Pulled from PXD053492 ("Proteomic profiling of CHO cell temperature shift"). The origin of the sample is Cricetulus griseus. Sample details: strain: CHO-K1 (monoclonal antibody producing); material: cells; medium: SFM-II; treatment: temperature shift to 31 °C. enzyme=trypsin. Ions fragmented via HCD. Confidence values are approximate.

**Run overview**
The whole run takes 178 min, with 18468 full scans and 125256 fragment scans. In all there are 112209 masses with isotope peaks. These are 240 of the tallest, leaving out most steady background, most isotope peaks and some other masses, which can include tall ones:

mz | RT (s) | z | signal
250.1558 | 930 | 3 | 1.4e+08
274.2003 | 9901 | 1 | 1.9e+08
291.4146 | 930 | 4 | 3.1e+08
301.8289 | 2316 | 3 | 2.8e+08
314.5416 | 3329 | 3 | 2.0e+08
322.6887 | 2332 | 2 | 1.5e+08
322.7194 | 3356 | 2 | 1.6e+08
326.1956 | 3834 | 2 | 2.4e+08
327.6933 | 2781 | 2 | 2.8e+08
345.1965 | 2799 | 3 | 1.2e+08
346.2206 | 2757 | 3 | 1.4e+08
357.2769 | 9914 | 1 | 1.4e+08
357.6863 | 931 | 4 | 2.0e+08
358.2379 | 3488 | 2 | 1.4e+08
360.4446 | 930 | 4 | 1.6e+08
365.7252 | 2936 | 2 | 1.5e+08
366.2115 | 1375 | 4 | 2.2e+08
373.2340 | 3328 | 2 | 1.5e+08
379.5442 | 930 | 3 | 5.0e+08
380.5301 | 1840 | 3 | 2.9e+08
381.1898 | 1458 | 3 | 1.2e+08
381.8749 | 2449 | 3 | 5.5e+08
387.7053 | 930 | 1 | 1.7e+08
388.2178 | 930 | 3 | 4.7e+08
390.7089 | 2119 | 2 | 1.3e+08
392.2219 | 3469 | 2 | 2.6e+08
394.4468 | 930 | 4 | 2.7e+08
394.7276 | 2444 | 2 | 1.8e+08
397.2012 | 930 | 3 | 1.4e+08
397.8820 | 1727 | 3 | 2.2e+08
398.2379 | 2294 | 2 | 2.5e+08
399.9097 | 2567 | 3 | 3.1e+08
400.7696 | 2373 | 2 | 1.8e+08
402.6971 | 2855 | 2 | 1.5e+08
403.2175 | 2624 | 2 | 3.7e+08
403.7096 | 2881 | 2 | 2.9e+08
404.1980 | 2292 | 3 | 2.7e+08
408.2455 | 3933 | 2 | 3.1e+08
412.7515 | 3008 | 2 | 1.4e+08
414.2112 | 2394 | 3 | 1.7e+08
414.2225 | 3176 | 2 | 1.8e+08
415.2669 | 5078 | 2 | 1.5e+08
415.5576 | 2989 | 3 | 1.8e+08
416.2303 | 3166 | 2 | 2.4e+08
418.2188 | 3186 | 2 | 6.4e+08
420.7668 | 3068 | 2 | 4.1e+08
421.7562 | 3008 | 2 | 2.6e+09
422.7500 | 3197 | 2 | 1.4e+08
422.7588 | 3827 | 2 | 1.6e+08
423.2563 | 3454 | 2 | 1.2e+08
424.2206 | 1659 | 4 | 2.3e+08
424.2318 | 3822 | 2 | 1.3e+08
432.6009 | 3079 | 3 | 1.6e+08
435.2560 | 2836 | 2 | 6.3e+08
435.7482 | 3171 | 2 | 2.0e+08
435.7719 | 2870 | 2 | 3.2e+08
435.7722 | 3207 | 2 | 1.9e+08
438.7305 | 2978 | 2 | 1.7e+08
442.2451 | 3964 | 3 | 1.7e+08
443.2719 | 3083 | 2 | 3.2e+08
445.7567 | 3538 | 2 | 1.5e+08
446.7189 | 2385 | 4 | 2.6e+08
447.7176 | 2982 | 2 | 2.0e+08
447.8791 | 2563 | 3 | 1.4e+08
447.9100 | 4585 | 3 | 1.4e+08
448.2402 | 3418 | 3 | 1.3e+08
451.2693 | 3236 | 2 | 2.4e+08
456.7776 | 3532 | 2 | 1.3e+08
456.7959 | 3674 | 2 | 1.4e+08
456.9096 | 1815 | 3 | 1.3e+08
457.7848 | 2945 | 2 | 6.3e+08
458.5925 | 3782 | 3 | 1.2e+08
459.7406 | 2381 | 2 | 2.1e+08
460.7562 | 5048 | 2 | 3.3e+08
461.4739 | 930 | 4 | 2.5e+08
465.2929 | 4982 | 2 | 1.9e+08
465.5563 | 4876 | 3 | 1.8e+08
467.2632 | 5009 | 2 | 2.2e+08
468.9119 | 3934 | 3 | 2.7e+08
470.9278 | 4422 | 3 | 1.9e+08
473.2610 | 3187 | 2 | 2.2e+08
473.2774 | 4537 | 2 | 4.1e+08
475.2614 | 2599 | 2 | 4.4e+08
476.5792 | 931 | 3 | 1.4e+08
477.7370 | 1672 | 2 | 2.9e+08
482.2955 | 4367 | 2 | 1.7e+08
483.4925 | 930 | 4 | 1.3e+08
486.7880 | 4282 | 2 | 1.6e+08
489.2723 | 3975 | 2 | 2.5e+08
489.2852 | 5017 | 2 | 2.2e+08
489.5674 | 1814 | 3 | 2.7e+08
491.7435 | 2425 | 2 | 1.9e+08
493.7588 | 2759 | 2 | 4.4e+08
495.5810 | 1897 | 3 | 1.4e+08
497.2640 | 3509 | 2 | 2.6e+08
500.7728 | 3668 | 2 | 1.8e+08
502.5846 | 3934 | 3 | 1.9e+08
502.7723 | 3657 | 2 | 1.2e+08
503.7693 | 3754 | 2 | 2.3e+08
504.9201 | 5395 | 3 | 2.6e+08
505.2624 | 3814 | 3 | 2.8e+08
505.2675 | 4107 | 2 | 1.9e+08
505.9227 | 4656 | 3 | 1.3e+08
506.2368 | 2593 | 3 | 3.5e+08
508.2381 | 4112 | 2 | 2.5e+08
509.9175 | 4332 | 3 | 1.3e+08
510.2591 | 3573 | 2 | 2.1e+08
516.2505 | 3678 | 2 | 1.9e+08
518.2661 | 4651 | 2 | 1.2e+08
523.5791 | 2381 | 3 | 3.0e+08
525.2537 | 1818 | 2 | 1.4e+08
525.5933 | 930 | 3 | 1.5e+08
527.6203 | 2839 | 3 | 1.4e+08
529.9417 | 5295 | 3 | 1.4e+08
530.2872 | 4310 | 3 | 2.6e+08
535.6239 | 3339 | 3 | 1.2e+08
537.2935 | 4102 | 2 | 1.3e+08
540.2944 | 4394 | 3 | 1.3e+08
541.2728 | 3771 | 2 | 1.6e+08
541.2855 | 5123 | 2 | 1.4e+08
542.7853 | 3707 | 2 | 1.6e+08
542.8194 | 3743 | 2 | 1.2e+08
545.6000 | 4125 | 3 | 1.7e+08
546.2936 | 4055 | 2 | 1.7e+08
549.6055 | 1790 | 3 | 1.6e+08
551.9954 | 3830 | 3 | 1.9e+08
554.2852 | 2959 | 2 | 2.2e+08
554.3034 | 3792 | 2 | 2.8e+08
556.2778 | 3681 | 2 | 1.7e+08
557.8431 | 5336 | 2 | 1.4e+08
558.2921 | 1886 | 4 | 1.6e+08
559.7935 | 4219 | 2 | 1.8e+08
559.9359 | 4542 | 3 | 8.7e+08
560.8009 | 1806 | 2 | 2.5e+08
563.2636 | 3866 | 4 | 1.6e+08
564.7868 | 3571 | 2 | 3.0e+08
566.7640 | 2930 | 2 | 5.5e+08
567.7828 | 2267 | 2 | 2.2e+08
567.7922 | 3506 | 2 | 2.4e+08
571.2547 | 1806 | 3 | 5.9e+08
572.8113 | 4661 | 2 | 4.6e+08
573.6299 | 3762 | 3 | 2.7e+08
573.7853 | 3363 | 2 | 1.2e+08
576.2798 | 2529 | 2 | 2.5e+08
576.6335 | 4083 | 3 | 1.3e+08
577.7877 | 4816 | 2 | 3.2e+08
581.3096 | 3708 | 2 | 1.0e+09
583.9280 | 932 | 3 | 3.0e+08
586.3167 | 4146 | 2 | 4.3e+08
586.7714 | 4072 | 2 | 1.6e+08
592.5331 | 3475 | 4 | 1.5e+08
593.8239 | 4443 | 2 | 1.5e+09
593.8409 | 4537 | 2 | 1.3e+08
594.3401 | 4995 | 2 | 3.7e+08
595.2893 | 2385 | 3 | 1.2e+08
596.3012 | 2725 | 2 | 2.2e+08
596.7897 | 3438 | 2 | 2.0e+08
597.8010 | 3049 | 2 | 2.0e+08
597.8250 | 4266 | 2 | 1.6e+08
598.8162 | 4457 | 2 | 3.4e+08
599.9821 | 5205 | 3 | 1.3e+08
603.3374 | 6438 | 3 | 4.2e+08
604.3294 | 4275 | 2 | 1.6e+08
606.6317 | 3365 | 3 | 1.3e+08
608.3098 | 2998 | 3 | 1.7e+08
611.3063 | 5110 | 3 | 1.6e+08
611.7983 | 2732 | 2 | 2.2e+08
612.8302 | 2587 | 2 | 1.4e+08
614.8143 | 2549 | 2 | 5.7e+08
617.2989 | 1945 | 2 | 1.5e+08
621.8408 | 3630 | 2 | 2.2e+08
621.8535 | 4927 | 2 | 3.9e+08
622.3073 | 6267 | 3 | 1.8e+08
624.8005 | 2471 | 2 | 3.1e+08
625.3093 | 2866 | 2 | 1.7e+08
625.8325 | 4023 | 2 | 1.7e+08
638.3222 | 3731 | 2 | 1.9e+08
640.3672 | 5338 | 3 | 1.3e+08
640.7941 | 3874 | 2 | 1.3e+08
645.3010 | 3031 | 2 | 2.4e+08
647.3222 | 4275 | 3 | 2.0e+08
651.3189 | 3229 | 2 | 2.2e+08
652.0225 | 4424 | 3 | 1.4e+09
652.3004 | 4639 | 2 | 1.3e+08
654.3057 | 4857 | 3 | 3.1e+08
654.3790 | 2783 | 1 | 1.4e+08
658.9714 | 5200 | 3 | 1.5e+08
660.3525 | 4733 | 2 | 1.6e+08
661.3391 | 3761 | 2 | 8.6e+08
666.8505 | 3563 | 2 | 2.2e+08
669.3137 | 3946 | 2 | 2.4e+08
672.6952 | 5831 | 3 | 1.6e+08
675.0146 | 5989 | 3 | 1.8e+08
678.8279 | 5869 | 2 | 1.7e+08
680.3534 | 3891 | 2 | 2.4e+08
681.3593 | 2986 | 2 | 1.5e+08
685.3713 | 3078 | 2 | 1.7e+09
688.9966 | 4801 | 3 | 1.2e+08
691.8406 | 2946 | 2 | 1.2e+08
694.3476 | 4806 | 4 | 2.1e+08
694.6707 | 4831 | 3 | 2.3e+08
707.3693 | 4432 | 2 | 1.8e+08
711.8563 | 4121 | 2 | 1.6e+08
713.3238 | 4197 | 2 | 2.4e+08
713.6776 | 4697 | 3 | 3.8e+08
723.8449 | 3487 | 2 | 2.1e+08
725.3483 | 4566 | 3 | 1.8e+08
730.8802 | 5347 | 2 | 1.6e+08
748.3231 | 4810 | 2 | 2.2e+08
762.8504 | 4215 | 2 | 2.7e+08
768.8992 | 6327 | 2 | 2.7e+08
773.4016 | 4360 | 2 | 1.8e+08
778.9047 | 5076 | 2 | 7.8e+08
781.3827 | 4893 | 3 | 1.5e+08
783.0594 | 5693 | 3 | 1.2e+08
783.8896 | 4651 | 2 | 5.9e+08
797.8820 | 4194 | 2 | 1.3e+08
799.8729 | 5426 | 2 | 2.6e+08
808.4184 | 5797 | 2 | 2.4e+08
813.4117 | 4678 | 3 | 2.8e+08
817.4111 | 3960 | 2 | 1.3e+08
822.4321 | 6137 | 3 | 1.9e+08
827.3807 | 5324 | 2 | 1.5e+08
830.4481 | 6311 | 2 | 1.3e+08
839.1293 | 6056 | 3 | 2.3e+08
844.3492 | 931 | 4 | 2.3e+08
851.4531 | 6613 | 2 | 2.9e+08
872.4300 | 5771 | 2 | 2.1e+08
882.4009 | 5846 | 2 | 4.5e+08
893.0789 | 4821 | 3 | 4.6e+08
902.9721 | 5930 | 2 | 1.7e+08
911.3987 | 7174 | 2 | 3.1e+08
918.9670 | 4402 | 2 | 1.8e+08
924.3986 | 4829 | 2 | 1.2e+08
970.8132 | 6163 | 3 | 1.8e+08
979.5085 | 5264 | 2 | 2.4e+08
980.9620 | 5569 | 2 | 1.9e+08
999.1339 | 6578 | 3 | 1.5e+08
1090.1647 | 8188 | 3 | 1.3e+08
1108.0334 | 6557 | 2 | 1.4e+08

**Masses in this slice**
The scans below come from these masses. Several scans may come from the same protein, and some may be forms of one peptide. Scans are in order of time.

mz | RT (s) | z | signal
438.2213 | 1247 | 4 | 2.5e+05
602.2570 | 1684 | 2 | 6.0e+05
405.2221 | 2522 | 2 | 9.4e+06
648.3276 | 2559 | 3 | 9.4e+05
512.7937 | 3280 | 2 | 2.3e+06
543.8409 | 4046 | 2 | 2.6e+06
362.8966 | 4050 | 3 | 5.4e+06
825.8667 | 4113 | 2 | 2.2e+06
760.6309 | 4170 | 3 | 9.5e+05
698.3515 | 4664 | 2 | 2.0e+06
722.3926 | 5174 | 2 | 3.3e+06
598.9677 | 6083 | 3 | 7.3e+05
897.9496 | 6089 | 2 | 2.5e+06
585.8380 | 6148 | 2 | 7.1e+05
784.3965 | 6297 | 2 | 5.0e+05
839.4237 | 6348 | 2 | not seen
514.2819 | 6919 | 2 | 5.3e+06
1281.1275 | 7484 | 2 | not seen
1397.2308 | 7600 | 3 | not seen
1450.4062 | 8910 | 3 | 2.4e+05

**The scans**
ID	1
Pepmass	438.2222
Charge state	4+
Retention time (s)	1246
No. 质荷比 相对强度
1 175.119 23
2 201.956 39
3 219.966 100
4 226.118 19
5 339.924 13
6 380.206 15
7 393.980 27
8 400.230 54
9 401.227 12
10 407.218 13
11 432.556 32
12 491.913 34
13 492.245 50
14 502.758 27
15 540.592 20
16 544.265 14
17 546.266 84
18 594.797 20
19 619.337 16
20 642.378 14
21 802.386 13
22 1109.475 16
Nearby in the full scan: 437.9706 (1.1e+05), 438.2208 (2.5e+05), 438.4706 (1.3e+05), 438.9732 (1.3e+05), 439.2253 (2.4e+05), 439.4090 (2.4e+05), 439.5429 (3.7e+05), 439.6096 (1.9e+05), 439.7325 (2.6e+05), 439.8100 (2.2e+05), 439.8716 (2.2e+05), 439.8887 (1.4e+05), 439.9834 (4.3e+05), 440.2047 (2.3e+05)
Shortlist:
1. IYERPSTTC(+57.02)NKPQR [high, 99%]
Protein: Katanin p80 WD40 repeat-containing subunit B1 (Katnb1, A0A8C2LKX1)
Annotated peaks: [(175.119, "y1"), (226.118, "int. PQ"), (400.230, "y3"), (491.913, "y12+++"), (492.245, "y12+++ M+1"), (502.758, "y8++"), (546.266, "y9++"), (594.797, "y10++"), (642.378, "y5"), (802.386, "y6")]

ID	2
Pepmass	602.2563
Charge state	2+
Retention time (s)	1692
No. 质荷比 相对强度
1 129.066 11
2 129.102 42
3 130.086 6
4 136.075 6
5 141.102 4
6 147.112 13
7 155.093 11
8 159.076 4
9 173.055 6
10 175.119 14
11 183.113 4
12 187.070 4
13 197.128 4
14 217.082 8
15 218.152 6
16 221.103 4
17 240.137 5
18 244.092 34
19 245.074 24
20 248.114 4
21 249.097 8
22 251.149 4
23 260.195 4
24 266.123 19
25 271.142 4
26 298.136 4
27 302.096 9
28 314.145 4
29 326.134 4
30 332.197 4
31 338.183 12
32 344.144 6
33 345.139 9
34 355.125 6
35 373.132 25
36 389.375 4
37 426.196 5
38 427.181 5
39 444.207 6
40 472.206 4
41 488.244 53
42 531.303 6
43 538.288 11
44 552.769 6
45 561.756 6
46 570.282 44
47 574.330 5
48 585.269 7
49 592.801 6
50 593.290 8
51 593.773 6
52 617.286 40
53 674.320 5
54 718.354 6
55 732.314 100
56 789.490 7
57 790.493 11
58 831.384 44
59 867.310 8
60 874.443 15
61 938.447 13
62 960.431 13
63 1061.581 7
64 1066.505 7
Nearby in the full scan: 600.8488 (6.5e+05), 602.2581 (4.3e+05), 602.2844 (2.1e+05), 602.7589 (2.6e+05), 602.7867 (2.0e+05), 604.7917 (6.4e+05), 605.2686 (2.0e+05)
Shortlist:
1. AGDEVDEPSER [high, 99%]
Protein: Zinc finger protein 512 (Znf512, A0A9J7GC14)
Annotated peaks: [(129.066, "b2"), (173.055, "int. GD"), (175.119, "y1"), (217.082, "int. SE"), (244.092, "b3"), (245.074, "int. DE"), (302.096, "int. GDE"), (326.134, "int. DEV-H2O"), (344.144, "int. DEV"), (345.139, "a4"), (355.125, "b4-H2O"), (373.132, "b4"), (444.207, "a5"), (472.206, "b5"), (488.244, "y4"), (617.286, "y5"), (732.314, "y6"), (831.384, "y7"), (960.431, "y8")]

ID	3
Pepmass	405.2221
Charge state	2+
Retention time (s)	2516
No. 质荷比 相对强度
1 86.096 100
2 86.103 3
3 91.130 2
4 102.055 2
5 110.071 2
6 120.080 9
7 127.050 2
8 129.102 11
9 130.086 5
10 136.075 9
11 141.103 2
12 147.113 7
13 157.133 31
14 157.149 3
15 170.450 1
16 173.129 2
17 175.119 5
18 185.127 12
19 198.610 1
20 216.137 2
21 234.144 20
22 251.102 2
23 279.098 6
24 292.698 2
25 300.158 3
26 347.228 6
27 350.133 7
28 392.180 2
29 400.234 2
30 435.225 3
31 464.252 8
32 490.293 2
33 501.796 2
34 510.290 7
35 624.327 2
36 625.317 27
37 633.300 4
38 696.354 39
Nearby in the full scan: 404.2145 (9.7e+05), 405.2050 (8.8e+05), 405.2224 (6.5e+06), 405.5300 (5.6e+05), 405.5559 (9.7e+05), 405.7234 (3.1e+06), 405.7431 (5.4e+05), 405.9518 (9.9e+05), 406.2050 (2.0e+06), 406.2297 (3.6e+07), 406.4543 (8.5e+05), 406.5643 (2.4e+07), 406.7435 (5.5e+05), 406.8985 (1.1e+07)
Shortlist:
1. LADYISK [high, 99%]
Protein: PRA1 family protein (Arl6ip5, G3GS61)
Annotated peaks: [(86.096, "Imm-L/I"), (129.102, "y1-H2O"), (130.086, "y1-NH3"), (136.075, "Imm-Y"), (147.113, "y1"), (157.133, "a2"), (185.127, "b2"), (216.137, "y2-H2O"), (234.144, "y2"), (251.102, "int. DY-CO"), (279.098, "int. DY"), (300.158, "b3"), (347.228, "y3"), (350.133, "int. ADY"), (392.180, "int. DYI"), (510.290, "y4"), (625.317, "y5"), (696.354, "y6")]

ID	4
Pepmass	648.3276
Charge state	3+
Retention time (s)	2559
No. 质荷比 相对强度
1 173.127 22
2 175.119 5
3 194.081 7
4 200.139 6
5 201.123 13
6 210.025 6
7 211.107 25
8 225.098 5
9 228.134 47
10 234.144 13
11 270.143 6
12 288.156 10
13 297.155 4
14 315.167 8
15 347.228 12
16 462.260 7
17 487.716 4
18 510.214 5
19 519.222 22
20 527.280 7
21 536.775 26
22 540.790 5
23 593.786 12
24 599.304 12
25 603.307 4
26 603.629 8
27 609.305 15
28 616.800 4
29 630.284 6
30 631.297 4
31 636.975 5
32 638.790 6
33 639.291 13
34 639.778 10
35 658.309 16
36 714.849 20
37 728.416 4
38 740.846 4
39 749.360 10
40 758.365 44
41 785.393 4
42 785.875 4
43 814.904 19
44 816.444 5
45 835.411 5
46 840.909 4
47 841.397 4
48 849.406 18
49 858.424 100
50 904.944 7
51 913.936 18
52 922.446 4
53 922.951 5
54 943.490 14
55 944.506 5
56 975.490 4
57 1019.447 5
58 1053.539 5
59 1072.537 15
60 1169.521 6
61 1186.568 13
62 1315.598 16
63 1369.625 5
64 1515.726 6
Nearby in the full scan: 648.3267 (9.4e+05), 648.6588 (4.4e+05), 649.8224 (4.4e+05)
Shortlist:
1. VQSLSIENESEKHDLSK [high, 99%]
Protein: Thyroid hormone receptor interactor 11 (Trip11, A0A8C2LRS5)
Annotated peaks: [(173.127, "int. SL-CO"), (200.139, "a2"), (201.123, "int. SL"), (211.107, "b2-NH3"), (228.134, "b2"), (234.144, "y2"), (270.143, "int. SLS-H2O"), (288.156, "int. SLS"), (297.155, "b3-H2O"), (315.167, "b3"), (347.228, "y3"), (462.260, "y4"), (536.775, "y9++"), (593.786, "y10++"), (599.304, "y5"), (658.309, "y11++"), (714.849, "y12++"), (749.360, "y13-H2O++"), (758.365, "y13++"), (814.904, "y14++"), (849.406, "y15-H2O++"), (858.424, "y15++"), (913.936, "y16-NH3++"), (922.446, "y16++"), (922.951, "y16++ M+1"), (943.490, "y8"), (1072.537, "y9"), (1186.568, "y10"), (1315.598, "y11"), (1515.726, "y13")]

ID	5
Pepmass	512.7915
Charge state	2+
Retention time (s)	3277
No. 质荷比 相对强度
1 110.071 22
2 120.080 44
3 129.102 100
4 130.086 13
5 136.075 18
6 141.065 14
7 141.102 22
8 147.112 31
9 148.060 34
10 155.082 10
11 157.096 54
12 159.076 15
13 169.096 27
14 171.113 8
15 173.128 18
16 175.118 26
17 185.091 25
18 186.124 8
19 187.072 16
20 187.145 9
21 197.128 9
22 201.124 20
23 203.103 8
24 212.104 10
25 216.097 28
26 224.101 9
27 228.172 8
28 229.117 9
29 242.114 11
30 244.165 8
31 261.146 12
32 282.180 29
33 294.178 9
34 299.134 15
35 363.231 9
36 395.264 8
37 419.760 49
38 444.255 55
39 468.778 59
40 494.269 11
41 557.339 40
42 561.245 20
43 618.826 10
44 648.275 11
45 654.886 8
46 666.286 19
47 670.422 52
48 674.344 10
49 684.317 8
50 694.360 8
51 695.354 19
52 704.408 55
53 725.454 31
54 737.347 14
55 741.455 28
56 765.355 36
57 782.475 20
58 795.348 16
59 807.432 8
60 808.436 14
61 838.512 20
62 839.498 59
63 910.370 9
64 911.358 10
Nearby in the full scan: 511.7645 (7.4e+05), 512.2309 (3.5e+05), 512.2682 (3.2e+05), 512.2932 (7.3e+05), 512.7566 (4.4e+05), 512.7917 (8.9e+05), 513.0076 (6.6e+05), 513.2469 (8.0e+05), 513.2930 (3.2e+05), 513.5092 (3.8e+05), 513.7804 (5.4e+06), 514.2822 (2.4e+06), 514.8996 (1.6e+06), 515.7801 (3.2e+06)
Shortlist:
1. GEPAIIPATR [high, 99%]
Protein: Katanin p80 WD40 repeat-containing subunit B1 (Katnb1, A0A8C2LKX1)
Annotated peaks: [(159.076, "a2"), (175.118, "y1"), (187.072, "b2"), (282.180, "int. PAI"), (395.264, "int. PAII"), (419.760, "y8++"), (444.255, "y4"), (557.339, "y5"), (670.422, "y6"), (741.455, "y7"), (838.512, "y8")]

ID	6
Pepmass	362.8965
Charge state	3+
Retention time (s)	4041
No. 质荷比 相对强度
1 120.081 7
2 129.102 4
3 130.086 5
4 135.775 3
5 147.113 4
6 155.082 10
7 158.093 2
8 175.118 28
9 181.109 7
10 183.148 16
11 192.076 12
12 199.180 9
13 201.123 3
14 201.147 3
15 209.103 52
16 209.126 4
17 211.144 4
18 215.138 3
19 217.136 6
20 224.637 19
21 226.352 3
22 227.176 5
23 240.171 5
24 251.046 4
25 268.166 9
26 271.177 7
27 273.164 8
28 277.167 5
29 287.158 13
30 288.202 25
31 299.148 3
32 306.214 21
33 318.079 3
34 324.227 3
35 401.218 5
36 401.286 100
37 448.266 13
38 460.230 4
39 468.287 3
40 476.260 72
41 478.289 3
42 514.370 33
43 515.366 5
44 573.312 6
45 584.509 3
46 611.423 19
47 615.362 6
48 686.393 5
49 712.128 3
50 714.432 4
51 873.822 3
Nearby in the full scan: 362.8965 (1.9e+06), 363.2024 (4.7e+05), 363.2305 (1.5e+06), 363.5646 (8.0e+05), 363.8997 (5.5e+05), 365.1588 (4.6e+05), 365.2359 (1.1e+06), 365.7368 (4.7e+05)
Shortlist:
1. AHPGLPILIR [high, 99%]
Protein: NADH dehydrogenase [ubiquinone] 1 alpha subcomplex subunit 2 (Ndufa2, G3I592)
Annotated peaks: [(155.082, "int. PG"), (158.093, "y1-NH3"), (175.118, "y1"), (181.109, "a2"), (183.148, "int. LP-CO"), (199.180, "int. IL-CO"), (201.147, "y3++"), (209.103, "b2"), (211.144, "int. LP"), (227.176, "int. IL"), (268.166, "int. PGL"), (271.177, "y2-NH3"), (287.158, "b6++"), (288.202, "y2"), (306.214, "y5++"), (324.227, "int. LPI"), (401.286, "y3"), (448.266, "a5"), (476.260, "b5"), (514.370, "y4"), (573.312, "b6"), (611.423, "y5"), (686.393, "b7")]

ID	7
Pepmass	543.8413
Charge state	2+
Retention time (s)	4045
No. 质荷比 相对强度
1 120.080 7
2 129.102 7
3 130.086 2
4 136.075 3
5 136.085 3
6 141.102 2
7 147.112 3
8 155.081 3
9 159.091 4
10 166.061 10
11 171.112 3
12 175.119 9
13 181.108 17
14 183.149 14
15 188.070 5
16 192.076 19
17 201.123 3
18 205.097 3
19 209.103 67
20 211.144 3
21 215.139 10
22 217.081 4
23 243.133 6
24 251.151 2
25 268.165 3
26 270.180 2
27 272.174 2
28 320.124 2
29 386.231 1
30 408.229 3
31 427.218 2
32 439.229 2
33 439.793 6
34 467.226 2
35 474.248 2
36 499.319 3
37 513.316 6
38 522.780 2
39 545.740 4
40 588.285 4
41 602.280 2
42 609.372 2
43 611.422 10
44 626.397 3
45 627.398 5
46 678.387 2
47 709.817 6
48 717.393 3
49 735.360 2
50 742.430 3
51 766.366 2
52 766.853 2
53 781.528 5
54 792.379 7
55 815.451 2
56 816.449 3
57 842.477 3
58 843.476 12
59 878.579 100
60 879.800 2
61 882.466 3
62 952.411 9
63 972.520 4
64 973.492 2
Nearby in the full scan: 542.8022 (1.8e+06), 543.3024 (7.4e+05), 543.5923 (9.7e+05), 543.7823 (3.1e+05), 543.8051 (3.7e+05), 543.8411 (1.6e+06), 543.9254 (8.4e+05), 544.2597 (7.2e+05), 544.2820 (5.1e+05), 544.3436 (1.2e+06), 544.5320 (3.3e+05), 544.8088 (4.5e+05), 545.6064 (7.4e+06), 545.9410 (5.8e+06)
Same neutral mass as scan 6, at another charge and at about the same time. Shared peaks include scan 6's b2, y1 and y5.
Shortlist:
1. AHPGLPILIR [fairly high, 90%]
Protein: NADH dehydrogenase [ubiquinone] 1 alpha subcomplex subunit 2 (Ndufa2, G3I592)
Annotated peaks: [(155.081, "int. PG"), (171.112, "int. GL"), (175.119, "y1"), (181.108, "a2"), (183.149, "int. LP-CO"), (209.103, "b2"), (211.144, "int. LP"), (268.165, "int. PGL"), (439.793, "y8++"), (611.422, "y5"), (781.528, "y7"), (878.579, "y8")]

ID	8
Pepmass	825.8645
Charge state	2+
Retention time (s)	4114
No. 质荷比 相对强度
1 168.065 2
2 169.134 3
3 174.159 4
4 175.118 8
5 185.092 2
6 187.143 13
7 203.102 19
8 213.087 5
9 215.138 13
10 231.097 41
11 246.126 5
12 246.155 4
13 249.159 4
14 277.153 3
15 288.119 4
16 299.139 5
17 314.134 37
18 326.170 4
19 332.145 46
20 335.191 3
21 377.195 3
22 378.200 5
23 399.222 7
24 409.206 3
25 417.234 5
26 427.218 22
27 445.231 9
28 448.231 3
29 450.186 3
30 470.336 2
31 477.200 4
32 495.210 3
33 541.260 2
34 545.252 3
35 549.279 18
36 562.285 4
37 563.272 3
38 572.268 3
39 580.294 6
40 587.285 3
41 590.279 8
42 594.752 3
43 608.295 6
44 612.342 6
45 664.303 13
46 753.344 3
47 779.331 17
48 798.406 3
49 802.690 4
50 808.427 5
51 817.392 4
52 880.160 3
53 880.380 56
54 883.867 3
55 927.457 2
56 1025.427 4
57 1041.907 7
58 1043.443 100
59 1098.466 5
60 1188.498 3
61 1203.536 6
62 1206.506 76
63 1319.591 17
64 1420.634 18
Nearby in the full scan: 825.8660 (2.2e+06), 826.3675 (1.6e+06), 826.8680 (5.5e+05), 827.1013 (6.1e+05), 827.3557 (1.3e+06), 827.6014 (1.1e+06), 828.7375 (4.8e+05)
Shortlist:
1. TETLYYTDDTAMAR [high, 99%]
Protein: ADP-ribosylhydrolase ARH3 (Adprs, A0A8C2N2N6)
Annotated peaks: [(175.118, "y1"), (187.143, "int. TL-CO"), (203.102, "a2"), (213.087, "b2-H2O"), (215.138, "int. TL"), (231.097, "b2"), (246.155, "y2"), (249.159, "int. LY-CO"), (277.153, "int. LY"), (288.119, "int. DTA"), (314.134, "b3-H2O"), (332.145, "b3"), (377.195, "y3"), (378.200, "int. TLY"), (417.234, "a4"), (427.218, "b4-H2O"), (445.231, "b4"), (448.231, "y4"), (541.260, "int. TLYY"), (549.279, "y5"), (580.294, "a5"), (590.279, "b5-H2O"), (594.752, "y10-H2O++"), (608.295, "b5"), (664.303, "y6"), (753.344, "b6-H2O"), (779.331, "y7"), (880.380, "y8"), (1025.427, "y9-H2O"), (1043.443, "y9"), (1188.498, "y10-H2O"), (1206.506, "y10"), (1319.591, "y11"), (1420.634, "y12")]

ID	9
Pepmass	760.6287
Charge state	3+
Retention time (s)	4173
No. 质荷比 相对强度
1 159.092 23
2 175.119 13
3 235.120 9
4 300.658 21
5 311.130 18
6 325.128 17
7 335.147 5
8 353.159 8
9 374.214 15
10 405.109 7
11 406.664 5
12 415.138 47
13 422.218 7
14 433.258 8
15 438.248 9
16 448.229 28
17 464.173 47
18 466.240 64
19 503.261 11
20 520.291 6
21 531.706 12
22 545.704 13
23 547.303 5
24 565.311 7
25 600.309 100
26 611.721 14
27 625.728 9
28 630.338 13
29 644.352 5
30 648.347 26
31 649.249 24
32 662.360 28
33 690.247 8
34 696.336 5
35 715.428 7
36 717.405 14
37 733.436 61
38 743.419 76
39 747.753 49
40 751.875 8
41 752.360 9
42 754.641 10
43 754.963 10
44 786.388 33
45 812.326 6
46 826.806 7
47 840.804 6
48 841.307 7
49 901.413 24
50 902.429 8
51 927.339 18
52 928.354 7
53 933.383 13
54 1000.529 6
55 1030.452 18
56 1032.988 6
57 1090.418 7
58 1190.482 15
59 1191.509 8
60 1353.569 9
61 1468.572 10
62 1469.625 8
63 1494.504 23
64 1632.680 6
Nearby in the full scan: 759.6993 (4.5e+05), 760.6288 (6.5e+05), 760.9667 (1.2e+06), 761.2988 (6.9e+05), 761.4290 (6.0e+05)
Shortlist:
1. C(+39.99)RDPHYDYC(+57.02)EDWPEAQR [medium, 70%]
2. other [very low, 30%]
Protein: MPN domain-containing protein (A0A8C2MY42), if the peptide is right
Annotated peaks: [(159.092, "Imm-W"), (175.119, "y1"), (235.120, "int. PH"), (300.658, "y5++"), (325.128, "b5++"), (374.214, "y3"), (405.109, "int. C(+57.02)ED"), (406.664, "b6++"), (415.138, "b3"), (464.173, "b7++"), (503.261, "y4"), (545.704, "b8++"), (600.309, "y5"), (625.728, "b9++"), (649.249, "b5"), (690.247, "b10++"), (747.753, "b11++"), (754.641, "parent-H2O+++"), (754.963, "parent-NH3+++"), (786.388, "y6"), (840.804, "b12++"), (841.307, "b12++ M+1"), (901.413, "y7"), (927.339, "b7"), (933.383, "y14++"), (1030.452, "y8"), (1090.418, "b8"), (1190.482, "y9"), (1353.569, "y10"), (1468.572, "y11"), (1494.504, "b11")]

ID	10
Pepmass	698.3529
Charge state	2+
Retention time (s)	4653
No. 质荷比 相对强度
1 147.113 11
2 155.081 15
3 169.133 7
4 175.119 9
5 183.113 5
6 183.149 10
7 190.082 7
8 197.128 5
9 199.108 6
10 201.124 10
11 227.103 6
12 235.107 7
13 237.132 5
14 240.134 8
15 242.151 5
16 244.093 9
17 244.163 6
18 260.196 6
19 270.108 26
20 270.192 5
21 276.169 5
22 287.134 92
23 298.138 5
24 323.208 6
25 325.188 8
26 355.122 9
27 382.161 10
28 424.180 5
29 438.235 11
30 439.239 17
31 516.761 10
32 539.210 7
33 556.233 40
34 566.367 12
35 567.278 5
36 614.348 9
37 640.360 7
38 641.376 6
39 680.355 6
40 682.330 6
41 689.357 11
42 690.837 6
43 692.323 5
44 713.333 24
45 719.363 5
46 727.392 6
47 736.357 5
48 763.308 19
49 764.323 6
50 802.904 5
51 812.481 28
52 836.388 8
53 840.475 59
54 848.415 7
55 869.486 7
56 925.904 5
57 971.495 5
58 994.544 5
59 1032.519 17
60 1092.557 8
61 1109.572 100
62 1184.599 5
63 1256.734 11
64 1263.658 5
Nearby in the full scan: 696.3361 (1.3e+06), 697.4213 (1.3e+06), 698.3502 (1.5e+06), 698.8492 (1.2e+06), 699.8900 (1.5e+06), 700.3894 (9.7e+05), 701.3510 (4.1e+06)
Shortlist:
1. RLPLC(+57.02)SLPGDPGN [high, 99%]
Protein: Ataxin 7-like 3B (Atxn7l3b, G3HEJ9)
Annotated peaks: [(155.081, "int. PG"), (183.113, "int. SL-H2O"), (190.082, "y2"), (201.124, "int. SL"), (270.108, "y3-NH3"), (270.192, "b2"), (287.134, "y3"), (424.180, "int. PGDPG"), (539.210, "y6-NH3"), (556.233, "y6"), (640.360, "b5"), (689.357, "parent-H2O++"), (727.392, "b6"), (812.481, "a7"), (840.475, "b7"), (994.544, "b9"), (1092.557, "b10-NH3"), (1109.572, "b10"), (1263.658, "b12")]

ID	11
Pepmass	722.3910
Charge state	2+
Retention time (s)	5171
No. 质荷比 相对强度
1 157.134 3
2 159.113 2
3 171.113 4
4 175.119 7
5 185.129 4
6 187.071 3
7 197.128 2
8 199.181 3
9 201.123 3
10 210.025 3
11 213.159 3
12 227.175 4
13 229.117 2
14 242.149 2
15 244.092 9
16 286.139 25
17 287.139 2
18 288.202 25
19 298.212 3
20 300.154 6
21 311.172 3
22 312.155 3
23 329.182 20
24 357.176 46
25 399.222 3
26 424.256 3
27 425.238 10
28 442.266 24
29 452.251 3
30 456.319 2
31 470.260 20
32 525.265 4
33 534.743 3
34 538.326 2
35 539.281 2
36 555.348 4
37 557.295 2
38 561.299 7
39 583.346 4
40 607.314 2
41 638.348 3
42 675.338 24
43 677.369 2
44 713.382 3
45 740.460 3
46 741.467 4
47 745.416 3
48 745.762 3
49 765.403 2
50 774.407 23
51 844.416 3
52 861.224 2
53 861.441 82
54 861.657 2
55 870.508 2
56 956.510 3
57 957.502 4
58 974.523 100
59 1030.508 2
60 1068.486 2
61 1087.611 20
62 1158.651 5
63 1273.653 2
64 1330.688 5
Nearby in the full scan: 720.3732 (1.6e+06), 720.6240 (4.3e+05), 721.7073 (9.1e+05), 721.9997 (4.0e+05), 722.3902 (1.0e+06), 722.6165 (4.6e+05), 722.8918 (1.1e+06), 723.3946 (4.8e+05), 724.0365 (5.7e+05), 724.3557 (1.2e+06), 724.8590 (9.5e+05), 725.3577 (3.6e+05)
Shortlist:
1. LGDAILSVNGTDLR [high, 99%]
Protein: Beta-2-syntrophin (A0A8C2MIW2)
Annotated peaks: [(157.134, "int. AI-CO"), (171.113, "b2"), (175.119, "y1"), (185.129, "int. AI"), (187.071, "int. DA"), (199.181, "int. IL-CO"), (201.123, "int. LS"), (227.175, "int. IL"), (229.117, "int. DL"), (244.092, "int. GDA"), (286.139, "b3"), (288.202, "y2"), (298.212, "int. AIL"), (300.154, "int. DAI"), (329.182, "a4"), (357.176, "b4"), (442.266, "a5"), (452.251, "b5-H2O"), (470.260, "b5"), (555.348, "a6"), (561.299, "y5"), (583.346, "b6"), (675.338, "y6"), (713.382, "parent-H2O++"), (774.407, "y7"), (844.416, "y8-NH3"), (861.441, "y8"), (956.510, "y9-H2O"), (957.502, "y9-NH3"), (974.523, "y9"), (1087.611, "y10"), (1158.651, "y11"), (1330.688, "y13")]

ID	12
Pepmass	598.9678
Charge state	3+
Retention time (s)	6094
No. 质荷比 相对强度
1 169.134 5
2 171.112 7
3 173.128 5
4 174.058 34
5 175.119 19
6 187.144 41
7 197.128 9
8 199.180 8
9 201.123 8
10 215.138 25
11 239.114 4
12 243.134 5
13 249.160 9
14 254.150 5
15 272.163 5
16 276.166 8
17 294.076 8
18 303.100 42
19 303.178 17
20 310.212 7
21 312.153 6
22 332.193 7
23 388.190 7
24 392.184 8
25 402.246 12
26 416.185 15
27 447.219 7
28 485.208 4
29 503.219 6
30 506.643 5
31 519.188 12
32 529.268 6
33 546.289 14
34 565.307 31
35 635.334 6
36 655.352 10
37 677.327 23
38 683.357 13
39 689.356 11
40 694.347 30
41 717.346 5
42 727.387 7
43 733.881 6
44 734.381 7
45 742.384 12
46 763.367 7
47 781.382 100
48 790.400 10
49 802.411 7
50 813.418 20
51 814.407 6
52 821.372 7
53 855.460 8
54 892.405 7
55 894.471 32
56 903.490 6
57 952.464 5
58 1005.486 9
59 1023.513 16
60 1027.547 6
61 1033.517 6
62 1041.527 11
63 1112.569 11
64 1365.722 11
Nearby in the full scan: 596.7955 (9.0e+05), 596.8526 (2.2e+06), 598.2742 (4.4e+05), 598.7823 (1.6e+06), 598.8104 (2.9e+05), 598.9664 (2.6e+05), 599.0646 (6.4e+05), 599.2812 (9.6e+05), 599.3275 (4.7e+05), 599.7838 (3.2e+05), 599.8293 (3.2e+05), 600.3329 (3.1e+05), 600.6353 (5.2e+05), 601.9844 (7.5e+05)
Shortlist:
1. IAEGFSDTALIMVDNAK [fairly high, 90%]
Protein: MPN domain-containing protein (A0A8C2MY42)
Annotated peaks: [(201.123, "y2-NH3"), (332.193, "y3"), (447.219, "y4"), (529.268, "y5-NH3"), (546.289, "y5"), (677.327, "y6"), (821.372, "b8"), (892.405, "b9"), (903.490, "y8"), (1005.486, "b10")]
Probably co-isolated: LTLYDIAHTPGVAADLSHIETR (4+), giving y1 175.119, b2 215.138, y2 276.166, y5 655.352, y6 742.384, y9 1041.527, y10 1112.569

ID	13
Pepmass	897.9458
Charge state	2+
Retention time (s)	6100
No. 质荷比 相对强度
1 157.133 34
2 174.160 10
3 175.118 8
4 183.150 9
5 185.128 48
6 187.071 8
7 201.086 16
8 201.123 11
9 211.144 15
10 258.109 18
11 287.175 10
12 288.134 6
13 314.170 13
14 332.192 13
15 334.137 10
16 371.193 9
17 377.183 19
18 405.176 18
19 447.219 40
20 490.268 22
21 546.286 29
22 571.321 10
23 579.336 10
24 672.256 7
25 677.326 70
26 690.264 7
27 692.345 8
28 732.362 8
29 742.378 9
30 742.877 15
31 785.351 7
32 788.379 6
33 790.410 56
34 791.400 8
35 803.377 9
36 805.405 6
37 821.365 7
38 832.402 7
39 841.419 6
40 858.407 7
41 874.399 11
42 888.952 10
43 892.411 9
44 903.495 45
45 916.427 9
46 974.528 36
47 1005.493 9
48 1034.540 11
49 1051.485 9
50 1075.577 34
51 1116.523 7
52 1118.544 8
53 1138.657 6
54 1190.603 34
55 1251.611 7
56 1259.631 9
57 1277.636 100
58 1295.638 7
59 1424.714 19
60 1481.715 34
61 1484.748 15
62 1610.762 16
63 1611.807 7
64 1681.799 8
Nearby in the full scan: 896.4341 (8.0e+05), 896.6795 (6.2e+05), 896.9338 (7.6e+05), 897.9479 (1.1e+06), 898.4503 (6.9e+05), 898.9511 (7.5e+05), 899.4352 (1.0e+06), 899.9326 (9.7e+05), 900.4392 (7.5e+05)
The same neutral mass as scan 12, at another charge and at about the same time. Shared peaks include scan 12's b8, b10, y3, y4, y5, y6 and y8.
Shortlist:
1. IAEGFSDTALIMVDNAK [high, 99%]
Protein: MPN domain-containing protein (A0A8C2MY42)
Annotated peaks: [(157.133, "a2"), (185.128, "b2"), (187.071, "int. EG"), (201.086, "int. AE"), (201.123, "y2-NH3"), (258.109, "int. AEG"), (314.170, "b3"), (332.192, "y3"), (334.137, "int. EGF"), (371.193, "b4"), (405.176, "int. AEGF"), (447.219, "y4"), (546.286, "y5"), (677.326, "y6"), (732.362, "y14-H2O++"), (790.410, "y7"), (821.365, "b8"), (832.402, "y16-H2O++"), (874.399, "b9-H2O"), (903.495, "y8"), (974.528, "y9"), (1005.493, "b10"), (1075.577, "y10"), (1190.603, "y11"), (1259.631, "y12-H2O"), (1277.636, "y12"), (1424.714, "y13"), (1481.715, "y14"), (1610.762, "y15"), (1681.799, "y16")]

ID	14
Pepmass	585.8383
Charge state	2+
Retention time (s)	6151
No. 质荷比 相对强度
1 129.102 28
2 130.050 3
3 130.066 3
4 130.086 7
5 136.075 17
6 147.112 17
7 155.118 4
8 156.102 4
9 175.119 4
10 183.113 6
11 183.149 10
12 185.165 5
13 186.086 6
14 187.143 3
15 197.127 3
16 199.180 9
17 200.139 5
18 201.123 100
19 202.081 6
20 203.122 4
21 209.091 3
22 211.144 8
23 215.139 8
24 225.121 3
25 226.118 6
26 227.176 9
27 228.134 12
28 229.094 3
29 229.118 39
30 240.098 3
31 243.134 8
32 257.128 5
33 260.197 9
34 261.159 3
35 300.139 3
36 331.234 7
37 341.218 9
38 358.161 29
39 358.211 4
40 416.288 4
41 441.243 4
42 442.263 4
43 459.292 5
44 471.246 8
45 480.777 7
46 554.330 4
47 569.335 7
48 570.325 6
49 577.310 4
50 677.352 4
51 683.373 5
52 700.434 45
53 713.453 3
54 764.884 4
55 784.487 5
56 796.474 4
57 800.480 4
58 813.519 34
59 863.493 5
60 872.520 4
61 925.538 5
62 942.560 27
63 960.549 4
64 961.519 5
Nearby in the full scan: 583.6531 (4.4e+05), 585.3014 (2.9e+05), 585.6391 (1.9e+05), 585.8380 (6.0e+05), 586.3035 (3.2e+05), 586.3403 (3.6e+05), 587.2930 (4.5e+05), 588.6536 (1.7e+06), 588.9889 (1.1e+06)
Shortlist:
1. DLELLQQALK [high, 99%]
Protein: hyaluronoglucosaminidase (H671_3g8843, A0A061IFA6)
Annotated peaks: [(129.102, "y1-H2O"), (130.086, "y1-NH3"), (147.112, "y1"), (199.180, "int. LL-CO"), (201.123, "a2"), (215.139, "int. LE-CO"), (225.121, "int. LE-H2O"), (227.176, "int. LL"), (229.118, "b2"), (243.134, "int. LE"), (260.197, "y2"), (331.234, "y3"), (358.161, "b3"), (441.243, "int. LQQA"), (442.263, "y4-NH3"), (459.292, "y4"), (471.246, "b4"), (570.325, "y5-NH3"), (700.434, "y6"), (813.519, "y7"), (925.538, "y8-NH3"), (942.560, "y8")]

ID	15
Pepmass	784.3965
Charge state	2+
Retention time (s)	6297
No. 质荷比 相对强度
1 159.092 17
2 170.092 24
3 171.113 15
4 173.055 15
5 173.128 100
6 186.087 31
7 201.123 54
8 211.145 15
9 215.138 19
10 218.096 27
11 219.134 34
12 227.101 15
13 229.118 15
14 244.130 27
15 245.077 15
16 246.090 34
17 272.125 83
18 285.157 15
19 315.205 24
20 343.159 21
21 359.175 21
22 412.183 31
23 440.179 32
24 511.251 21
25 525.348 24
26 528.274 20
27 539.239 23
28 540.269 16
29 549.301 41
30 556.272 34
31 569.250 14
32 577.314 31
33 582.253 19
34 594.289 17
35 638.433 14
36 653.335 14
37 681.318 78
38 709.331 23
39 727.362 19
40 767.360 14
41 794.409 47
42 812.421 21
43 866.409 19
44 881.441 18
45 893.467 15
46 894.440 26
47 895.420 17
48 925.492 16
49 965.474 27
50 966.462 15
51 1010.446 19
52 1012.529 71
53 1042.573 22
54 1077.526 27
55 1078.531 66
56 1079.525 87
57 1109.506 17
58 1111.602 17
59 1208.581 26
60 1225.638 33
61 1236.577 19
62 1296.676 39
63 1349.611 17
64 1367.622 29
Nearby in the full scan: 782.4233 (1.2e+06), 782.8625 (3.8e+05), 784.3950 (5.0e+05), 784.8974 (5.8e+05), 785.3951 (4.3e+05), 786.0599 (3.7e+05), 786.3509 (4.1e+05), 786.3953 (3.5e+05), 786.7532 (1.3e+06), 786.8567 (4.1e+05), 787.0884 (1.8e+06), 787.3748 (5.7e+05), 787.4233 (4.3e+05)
Shortlist:
1. DGVANVSIEDHVISL [high, 99%]
Protein: Superoxide dismutase [Cu-Zn] (Sod1, A0A8C2MAH9)
Annotated peaks: [(173.055, "b2"), (201.123, "y2-H2O"), (219.134, "y2"), (244.130, "a3"), (272.125, "b3"), (285.157, "int. VAN"), (343.159, "b4"), (440.179, "b5-NH3"), (528.274, "a6"), (539.239, "b6-NH3"), (556.272, "b6"), (794.409, "y7-H2O"), (812.421, "y7"), (925.492, "y8"), (1012.529, "y9"), (1111.602, "y10"), (1208.581, "a12"), (1225.638, "y11"), (1236.577, "b12"), (1296.676, "y12")]

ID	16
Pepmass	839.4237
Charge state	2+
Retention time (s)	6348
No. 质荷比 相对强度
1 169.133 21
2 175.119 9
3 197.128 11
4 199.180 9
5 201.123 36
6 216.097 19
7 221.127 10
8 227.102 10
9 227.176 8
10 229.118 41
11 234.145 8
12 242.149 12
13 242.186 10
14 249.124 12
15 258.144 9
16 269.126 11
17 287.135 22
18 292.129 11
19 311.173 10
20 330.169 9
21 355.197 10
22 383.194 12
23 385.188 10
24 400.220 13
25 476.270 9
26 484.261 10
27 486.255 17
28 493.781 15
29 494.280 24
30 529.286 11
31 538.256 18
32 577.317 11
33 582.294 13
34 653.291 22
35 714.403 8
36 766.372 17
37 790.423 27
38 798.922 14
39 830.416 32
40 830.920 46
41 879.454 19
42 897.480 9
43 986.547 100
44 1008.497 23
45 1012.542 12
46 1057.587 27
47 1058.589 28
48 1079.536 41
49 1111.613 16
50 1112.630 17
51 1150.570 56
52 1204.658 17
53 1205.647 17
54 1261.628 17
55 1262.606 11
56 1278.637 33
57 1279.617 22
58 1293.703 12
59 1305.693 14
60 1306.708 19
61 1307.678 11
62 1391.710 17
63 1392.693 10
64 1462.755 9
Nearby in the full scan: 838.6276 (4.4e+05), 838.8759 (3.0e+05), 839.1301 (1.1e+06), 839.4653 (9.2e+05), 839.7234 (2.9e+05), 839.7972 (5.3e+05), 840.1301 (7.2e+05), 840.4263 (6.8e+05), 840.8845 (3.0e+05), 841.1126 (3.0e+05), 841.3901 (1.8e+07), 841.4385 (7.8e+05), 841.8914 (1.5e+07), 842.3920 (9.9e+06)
Shortlist:
1. QSALQAAELIDSEFR [high, 99%]
Protein: TATA-binding protein-associated factor 172 isoform X2 (Btaf1, A0A9J7FNB1)
Annotated peaks: [(175.119, "y1"), (216.097, "b2"), (269.126, "b3-H2O"), (287.135, "b3"), (383.194, "b4-NH3"), (400.220, "b4"), (538.256, "y4"), (582.294, "b6-NH3"), (653.291, "y5"), (766.372, "y6"), (830.416, "parent-H2O++"), (830.920, "parent-NH3++"), (879.454, "y7"), (1008.497, "y8"), (1079.536, "y9"), (1150.570, "y10"), (1278.637, "y11"), (1391.710, "y12"), (1462.755, "y13")]
Probably co-isolated: VETGVLKPGMVVTFAPVNVTTEVK (3+), giving b2 229.118, y4 476.270, b5 486.255, y5 577.317, y9 986.547, b10 1012.542, y10 1057.587, b11 1111.613, y11 1204.658

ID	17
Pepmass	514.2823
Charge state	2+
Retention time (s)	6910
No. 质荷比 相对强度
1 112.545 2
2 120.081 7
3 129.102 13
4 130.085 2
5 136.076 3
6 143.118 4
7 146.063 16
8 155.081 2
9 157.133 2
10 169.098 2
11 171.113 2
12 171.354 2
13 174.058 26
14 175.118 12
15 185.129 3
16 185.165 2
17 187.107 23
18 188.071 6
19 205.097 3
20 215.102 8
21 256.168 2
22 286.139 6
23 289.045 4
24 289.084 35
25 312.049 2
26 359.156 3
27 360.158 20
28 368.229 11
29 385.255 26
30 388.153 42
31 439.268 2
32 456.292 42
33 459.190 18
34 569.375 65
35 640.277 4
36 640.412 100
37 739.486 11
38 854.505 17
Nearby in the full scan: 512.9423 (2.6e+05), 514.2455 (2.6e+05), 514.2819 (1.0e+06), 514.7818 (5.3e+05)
Shortlist:
1. (+42.01)-MDVALAPLR [high, 99%]
Protein: PRA1 family protein (Arl6ip5, G3GS61)
Annotated peaks: [(143.118, "int. VA-CO"), (146.063, "a1"), (157.133, "int. AL-CO"), (169.098, "int. AP"), (171.113, "int. VA"), (174.058, "b1"), (175.118, "y1"), (185.129, "int. AL"), (187.107, "int. DV-CO"), (215.102, "int. DV"), (286.139, "int. DVA"), (289.084, "b2"), (360.158, "a3"), (368.229, "y3-NH3"), (385.255, "y3"), (388.153, "b3"), (439.268, "y4-NH3"), (456.292, "y4"), (459.190, "b4"), (569.375, "y5"), (640.412, "y6"), (739.486, "y7"), (854.505, "y8")]

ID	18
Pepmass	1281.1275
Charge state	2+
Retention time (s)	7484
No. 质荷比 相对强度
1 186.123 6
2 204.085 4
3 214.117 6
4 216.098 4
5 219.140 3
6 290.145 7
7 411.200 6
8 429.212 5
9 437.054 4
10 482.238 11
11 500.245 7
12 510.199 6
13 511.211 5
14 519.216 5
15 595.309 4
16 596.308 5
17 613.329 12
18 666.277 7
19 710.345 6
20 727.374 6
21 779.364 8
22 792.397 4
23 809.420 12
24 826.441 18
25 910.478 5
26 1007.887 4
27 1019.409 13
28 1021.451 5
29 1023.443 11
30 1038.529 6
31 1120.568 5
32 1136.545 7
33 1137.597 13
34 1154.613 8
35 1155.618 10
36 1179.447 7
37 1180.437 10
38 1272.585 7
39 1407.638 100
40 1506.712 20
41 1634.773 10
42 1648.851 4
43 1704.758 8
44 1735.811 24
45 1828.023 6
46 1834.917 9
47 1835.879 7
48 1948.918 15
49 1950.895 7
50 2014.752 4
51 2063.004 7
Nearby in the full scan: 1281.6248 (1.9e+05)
Shortlist:
1. NVNTALNVTQVPSSIEDIFNDDR [high, 99%]
Protein: Dynein light intermediate chain (I79_005807, G3H656)
Annotated peaks: [(186.123, "a2"), (214.117, "b2"), (216.098, "int. NT"), (290.145, "y2"), (411.200, "b4-H2O"), (429.212, "b4"), (482.238, "b5-H2O"), (500.245, "b5"), (519.216, "y4"), (596.308, "b6-NH3"), (613.329, "b6"), (666.277, "y5"), (710.345, "b7-NH3"), (727.374, "b7"), (779.364, "y6"), (809.420, "b8-NH3"), (826.441, "b8"), (1023.443, "y8"), (1038.529, "b10-NH3"), (1137.597, "b11-NH3"), (1154.613, "b11"), (1155.618, "b11 M+1"), (1407.638, "y12"), (1506.712, "y13"), (1634.773, "y14"), (1735.811, "y15"), (1948.918, "y17")]

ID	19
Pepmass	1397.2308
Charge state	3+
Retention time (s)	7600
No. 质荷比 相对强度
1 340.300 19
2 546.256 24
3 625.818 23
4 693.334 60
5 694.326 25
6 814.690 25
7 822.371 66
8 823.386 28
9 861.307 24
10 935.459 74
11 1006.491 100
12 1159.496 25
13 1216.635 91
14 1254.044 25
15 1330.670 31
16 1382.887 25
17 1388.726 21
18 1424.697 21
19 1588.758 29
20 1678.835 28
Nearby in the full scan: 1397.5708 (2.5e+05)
Shortlist:
1. NTSAQDDEMGC(+57.02)TWGMGEDAVEDEAEENPIALEFQQDR with an M+2 precursor [medium, 65%]
2. N(+0.98)TSAQDDEMGC(+57.02)TWGMGEDAVEDEAEENPIALEFQQDR with an M+1 precursor [very low, 20%]
3. other [very low, 15%]
The extra dalton could be deamidation or an isotope peak.
Protein: Kanadaptin (Slc4a1ap, G3GW95)
Annotated peaks, taking the likeliest candidate: [(546.256, "y4"), (693.334, "y5"), (822.371, "y6"), (861.307, "b8"), (935.459, "y7"), (1006.491, "y8"), (1216.635, "y10"), (1330.670, "y11"), (1588.758, "y13")]

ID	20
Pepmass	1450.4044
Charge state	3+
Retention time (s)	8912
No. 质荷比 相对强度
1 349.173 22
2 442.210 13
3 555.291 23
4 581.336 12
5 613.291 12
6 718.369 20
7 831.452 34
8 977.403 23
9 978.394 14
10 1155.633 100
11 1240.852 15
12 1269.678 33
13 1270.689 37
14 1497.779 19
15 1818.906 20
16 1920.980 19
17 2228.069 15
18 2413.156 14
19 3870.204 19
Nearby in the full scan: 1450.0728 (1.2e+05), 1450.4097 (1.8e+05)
Shortlist:
1. INNNVLTIDQANDLVTTVFNEVTSSFDLNPQVLQQLDSK with an M+2 precursor [low, 55%]
2. other [low, 45%]
Protein: TATA-binding protein-associated factor 172 isoform X2 (Btaf1, A0A9J7FNB1), if the peptide is right
Annotated peaks: [(349.173, "y3"), (555.291, "b5"), (718.369, "y6"), (831.452, "y7"), (1155.633, "y10"), (1269.678, "y11"), (1270.689, "y11 M+1"), (1497.779, "y13"), (1818.906, "y16"), (1920.980, "b18-H2O")]

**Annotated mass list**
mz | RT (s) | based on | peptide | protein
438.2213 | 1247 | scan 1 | IYERPSTTC(+57.02)NKPQR | Katnb1
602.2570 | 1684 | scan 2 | AGDEVDEPSER | Znf512
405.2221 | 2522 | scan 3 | LADYISK | Arl6ip5
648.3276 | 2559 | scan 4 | VQSLSIENESEKHDLSK | Trip11
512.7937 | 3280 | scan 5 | GEPAIIPATR | Katnb1
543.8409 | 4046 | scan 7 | AHPGLPILIR | Ndufa2
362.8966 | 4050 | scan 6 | AHPGLPILIR | Ndufa2
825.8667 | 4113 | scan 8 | TETLYYTDDTAMAR | Adprs
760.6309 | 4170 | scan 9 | C(+39.99)RDPHYDYC(+57.02)EDWPEAQR (uncertain) | MPN domain-containing protein (A0A8C2MY42), if the peptide is right
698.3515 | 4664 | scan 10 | RLPLC(+57.02)SLPGDPGN | Atxn7l3b
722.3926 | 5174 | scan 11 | LGDAILSVNGTDLR | Beta-2-syntrophin (A0A8C2MIW2)
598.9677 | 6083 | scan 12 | IAEGFSDTALIMVDNAK | MPN domain-containing protein (A0A8C2MY42)
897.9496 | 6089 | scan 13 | IAEGFSDTALIMVDNAK | MPN domain-containing protein (A0A8C2MY42)
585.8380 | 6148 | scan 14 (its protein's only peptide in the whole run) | DLELLQQALK | hyaluronoglucosaminidase (A0A061IFA6) (rests on one peptide)
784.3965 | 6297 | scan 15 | DGVANVSIEDHVISL | Sod1
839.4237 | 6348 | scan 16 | QSALQAAELIDSEFR | Btaf1
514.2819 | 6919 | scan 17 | (+42.01)-MDVALAPLR | Arl6ip5
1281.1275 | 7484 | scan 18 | NVNTALNVTQVPSSIEDIFNDDR | Dynein light intermediate chain (G3H656)
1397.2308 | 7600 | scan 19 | NTSAQDDEMGC(+57.02)TWGMGEDAVEDEAEENPIALEFQQDR with an M+2 precursor (uncertain) | Slc4a1ap
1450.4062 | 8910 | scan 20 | INNNVLTIDQANDLVTTVFNEVTSSFDLNPQVLQQLDSK with an M+2 precursor (uncertain) | Btaf1, if the peptide is right

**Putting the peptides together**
- Scans 1 and 5: 2 peptides of Katanin p80 WD40 repeat-containing subunit B1 (Katnb1, A0A8C2LKX1). These scans cover residues 336-349 and 450-459 of its 655 residues.
- Scans 3 and 17: 2 peptides of PRA1 family protein (Arl6ip5, G3GS61). These scans cover residues 1-9 and 179-185 of its 188 residues.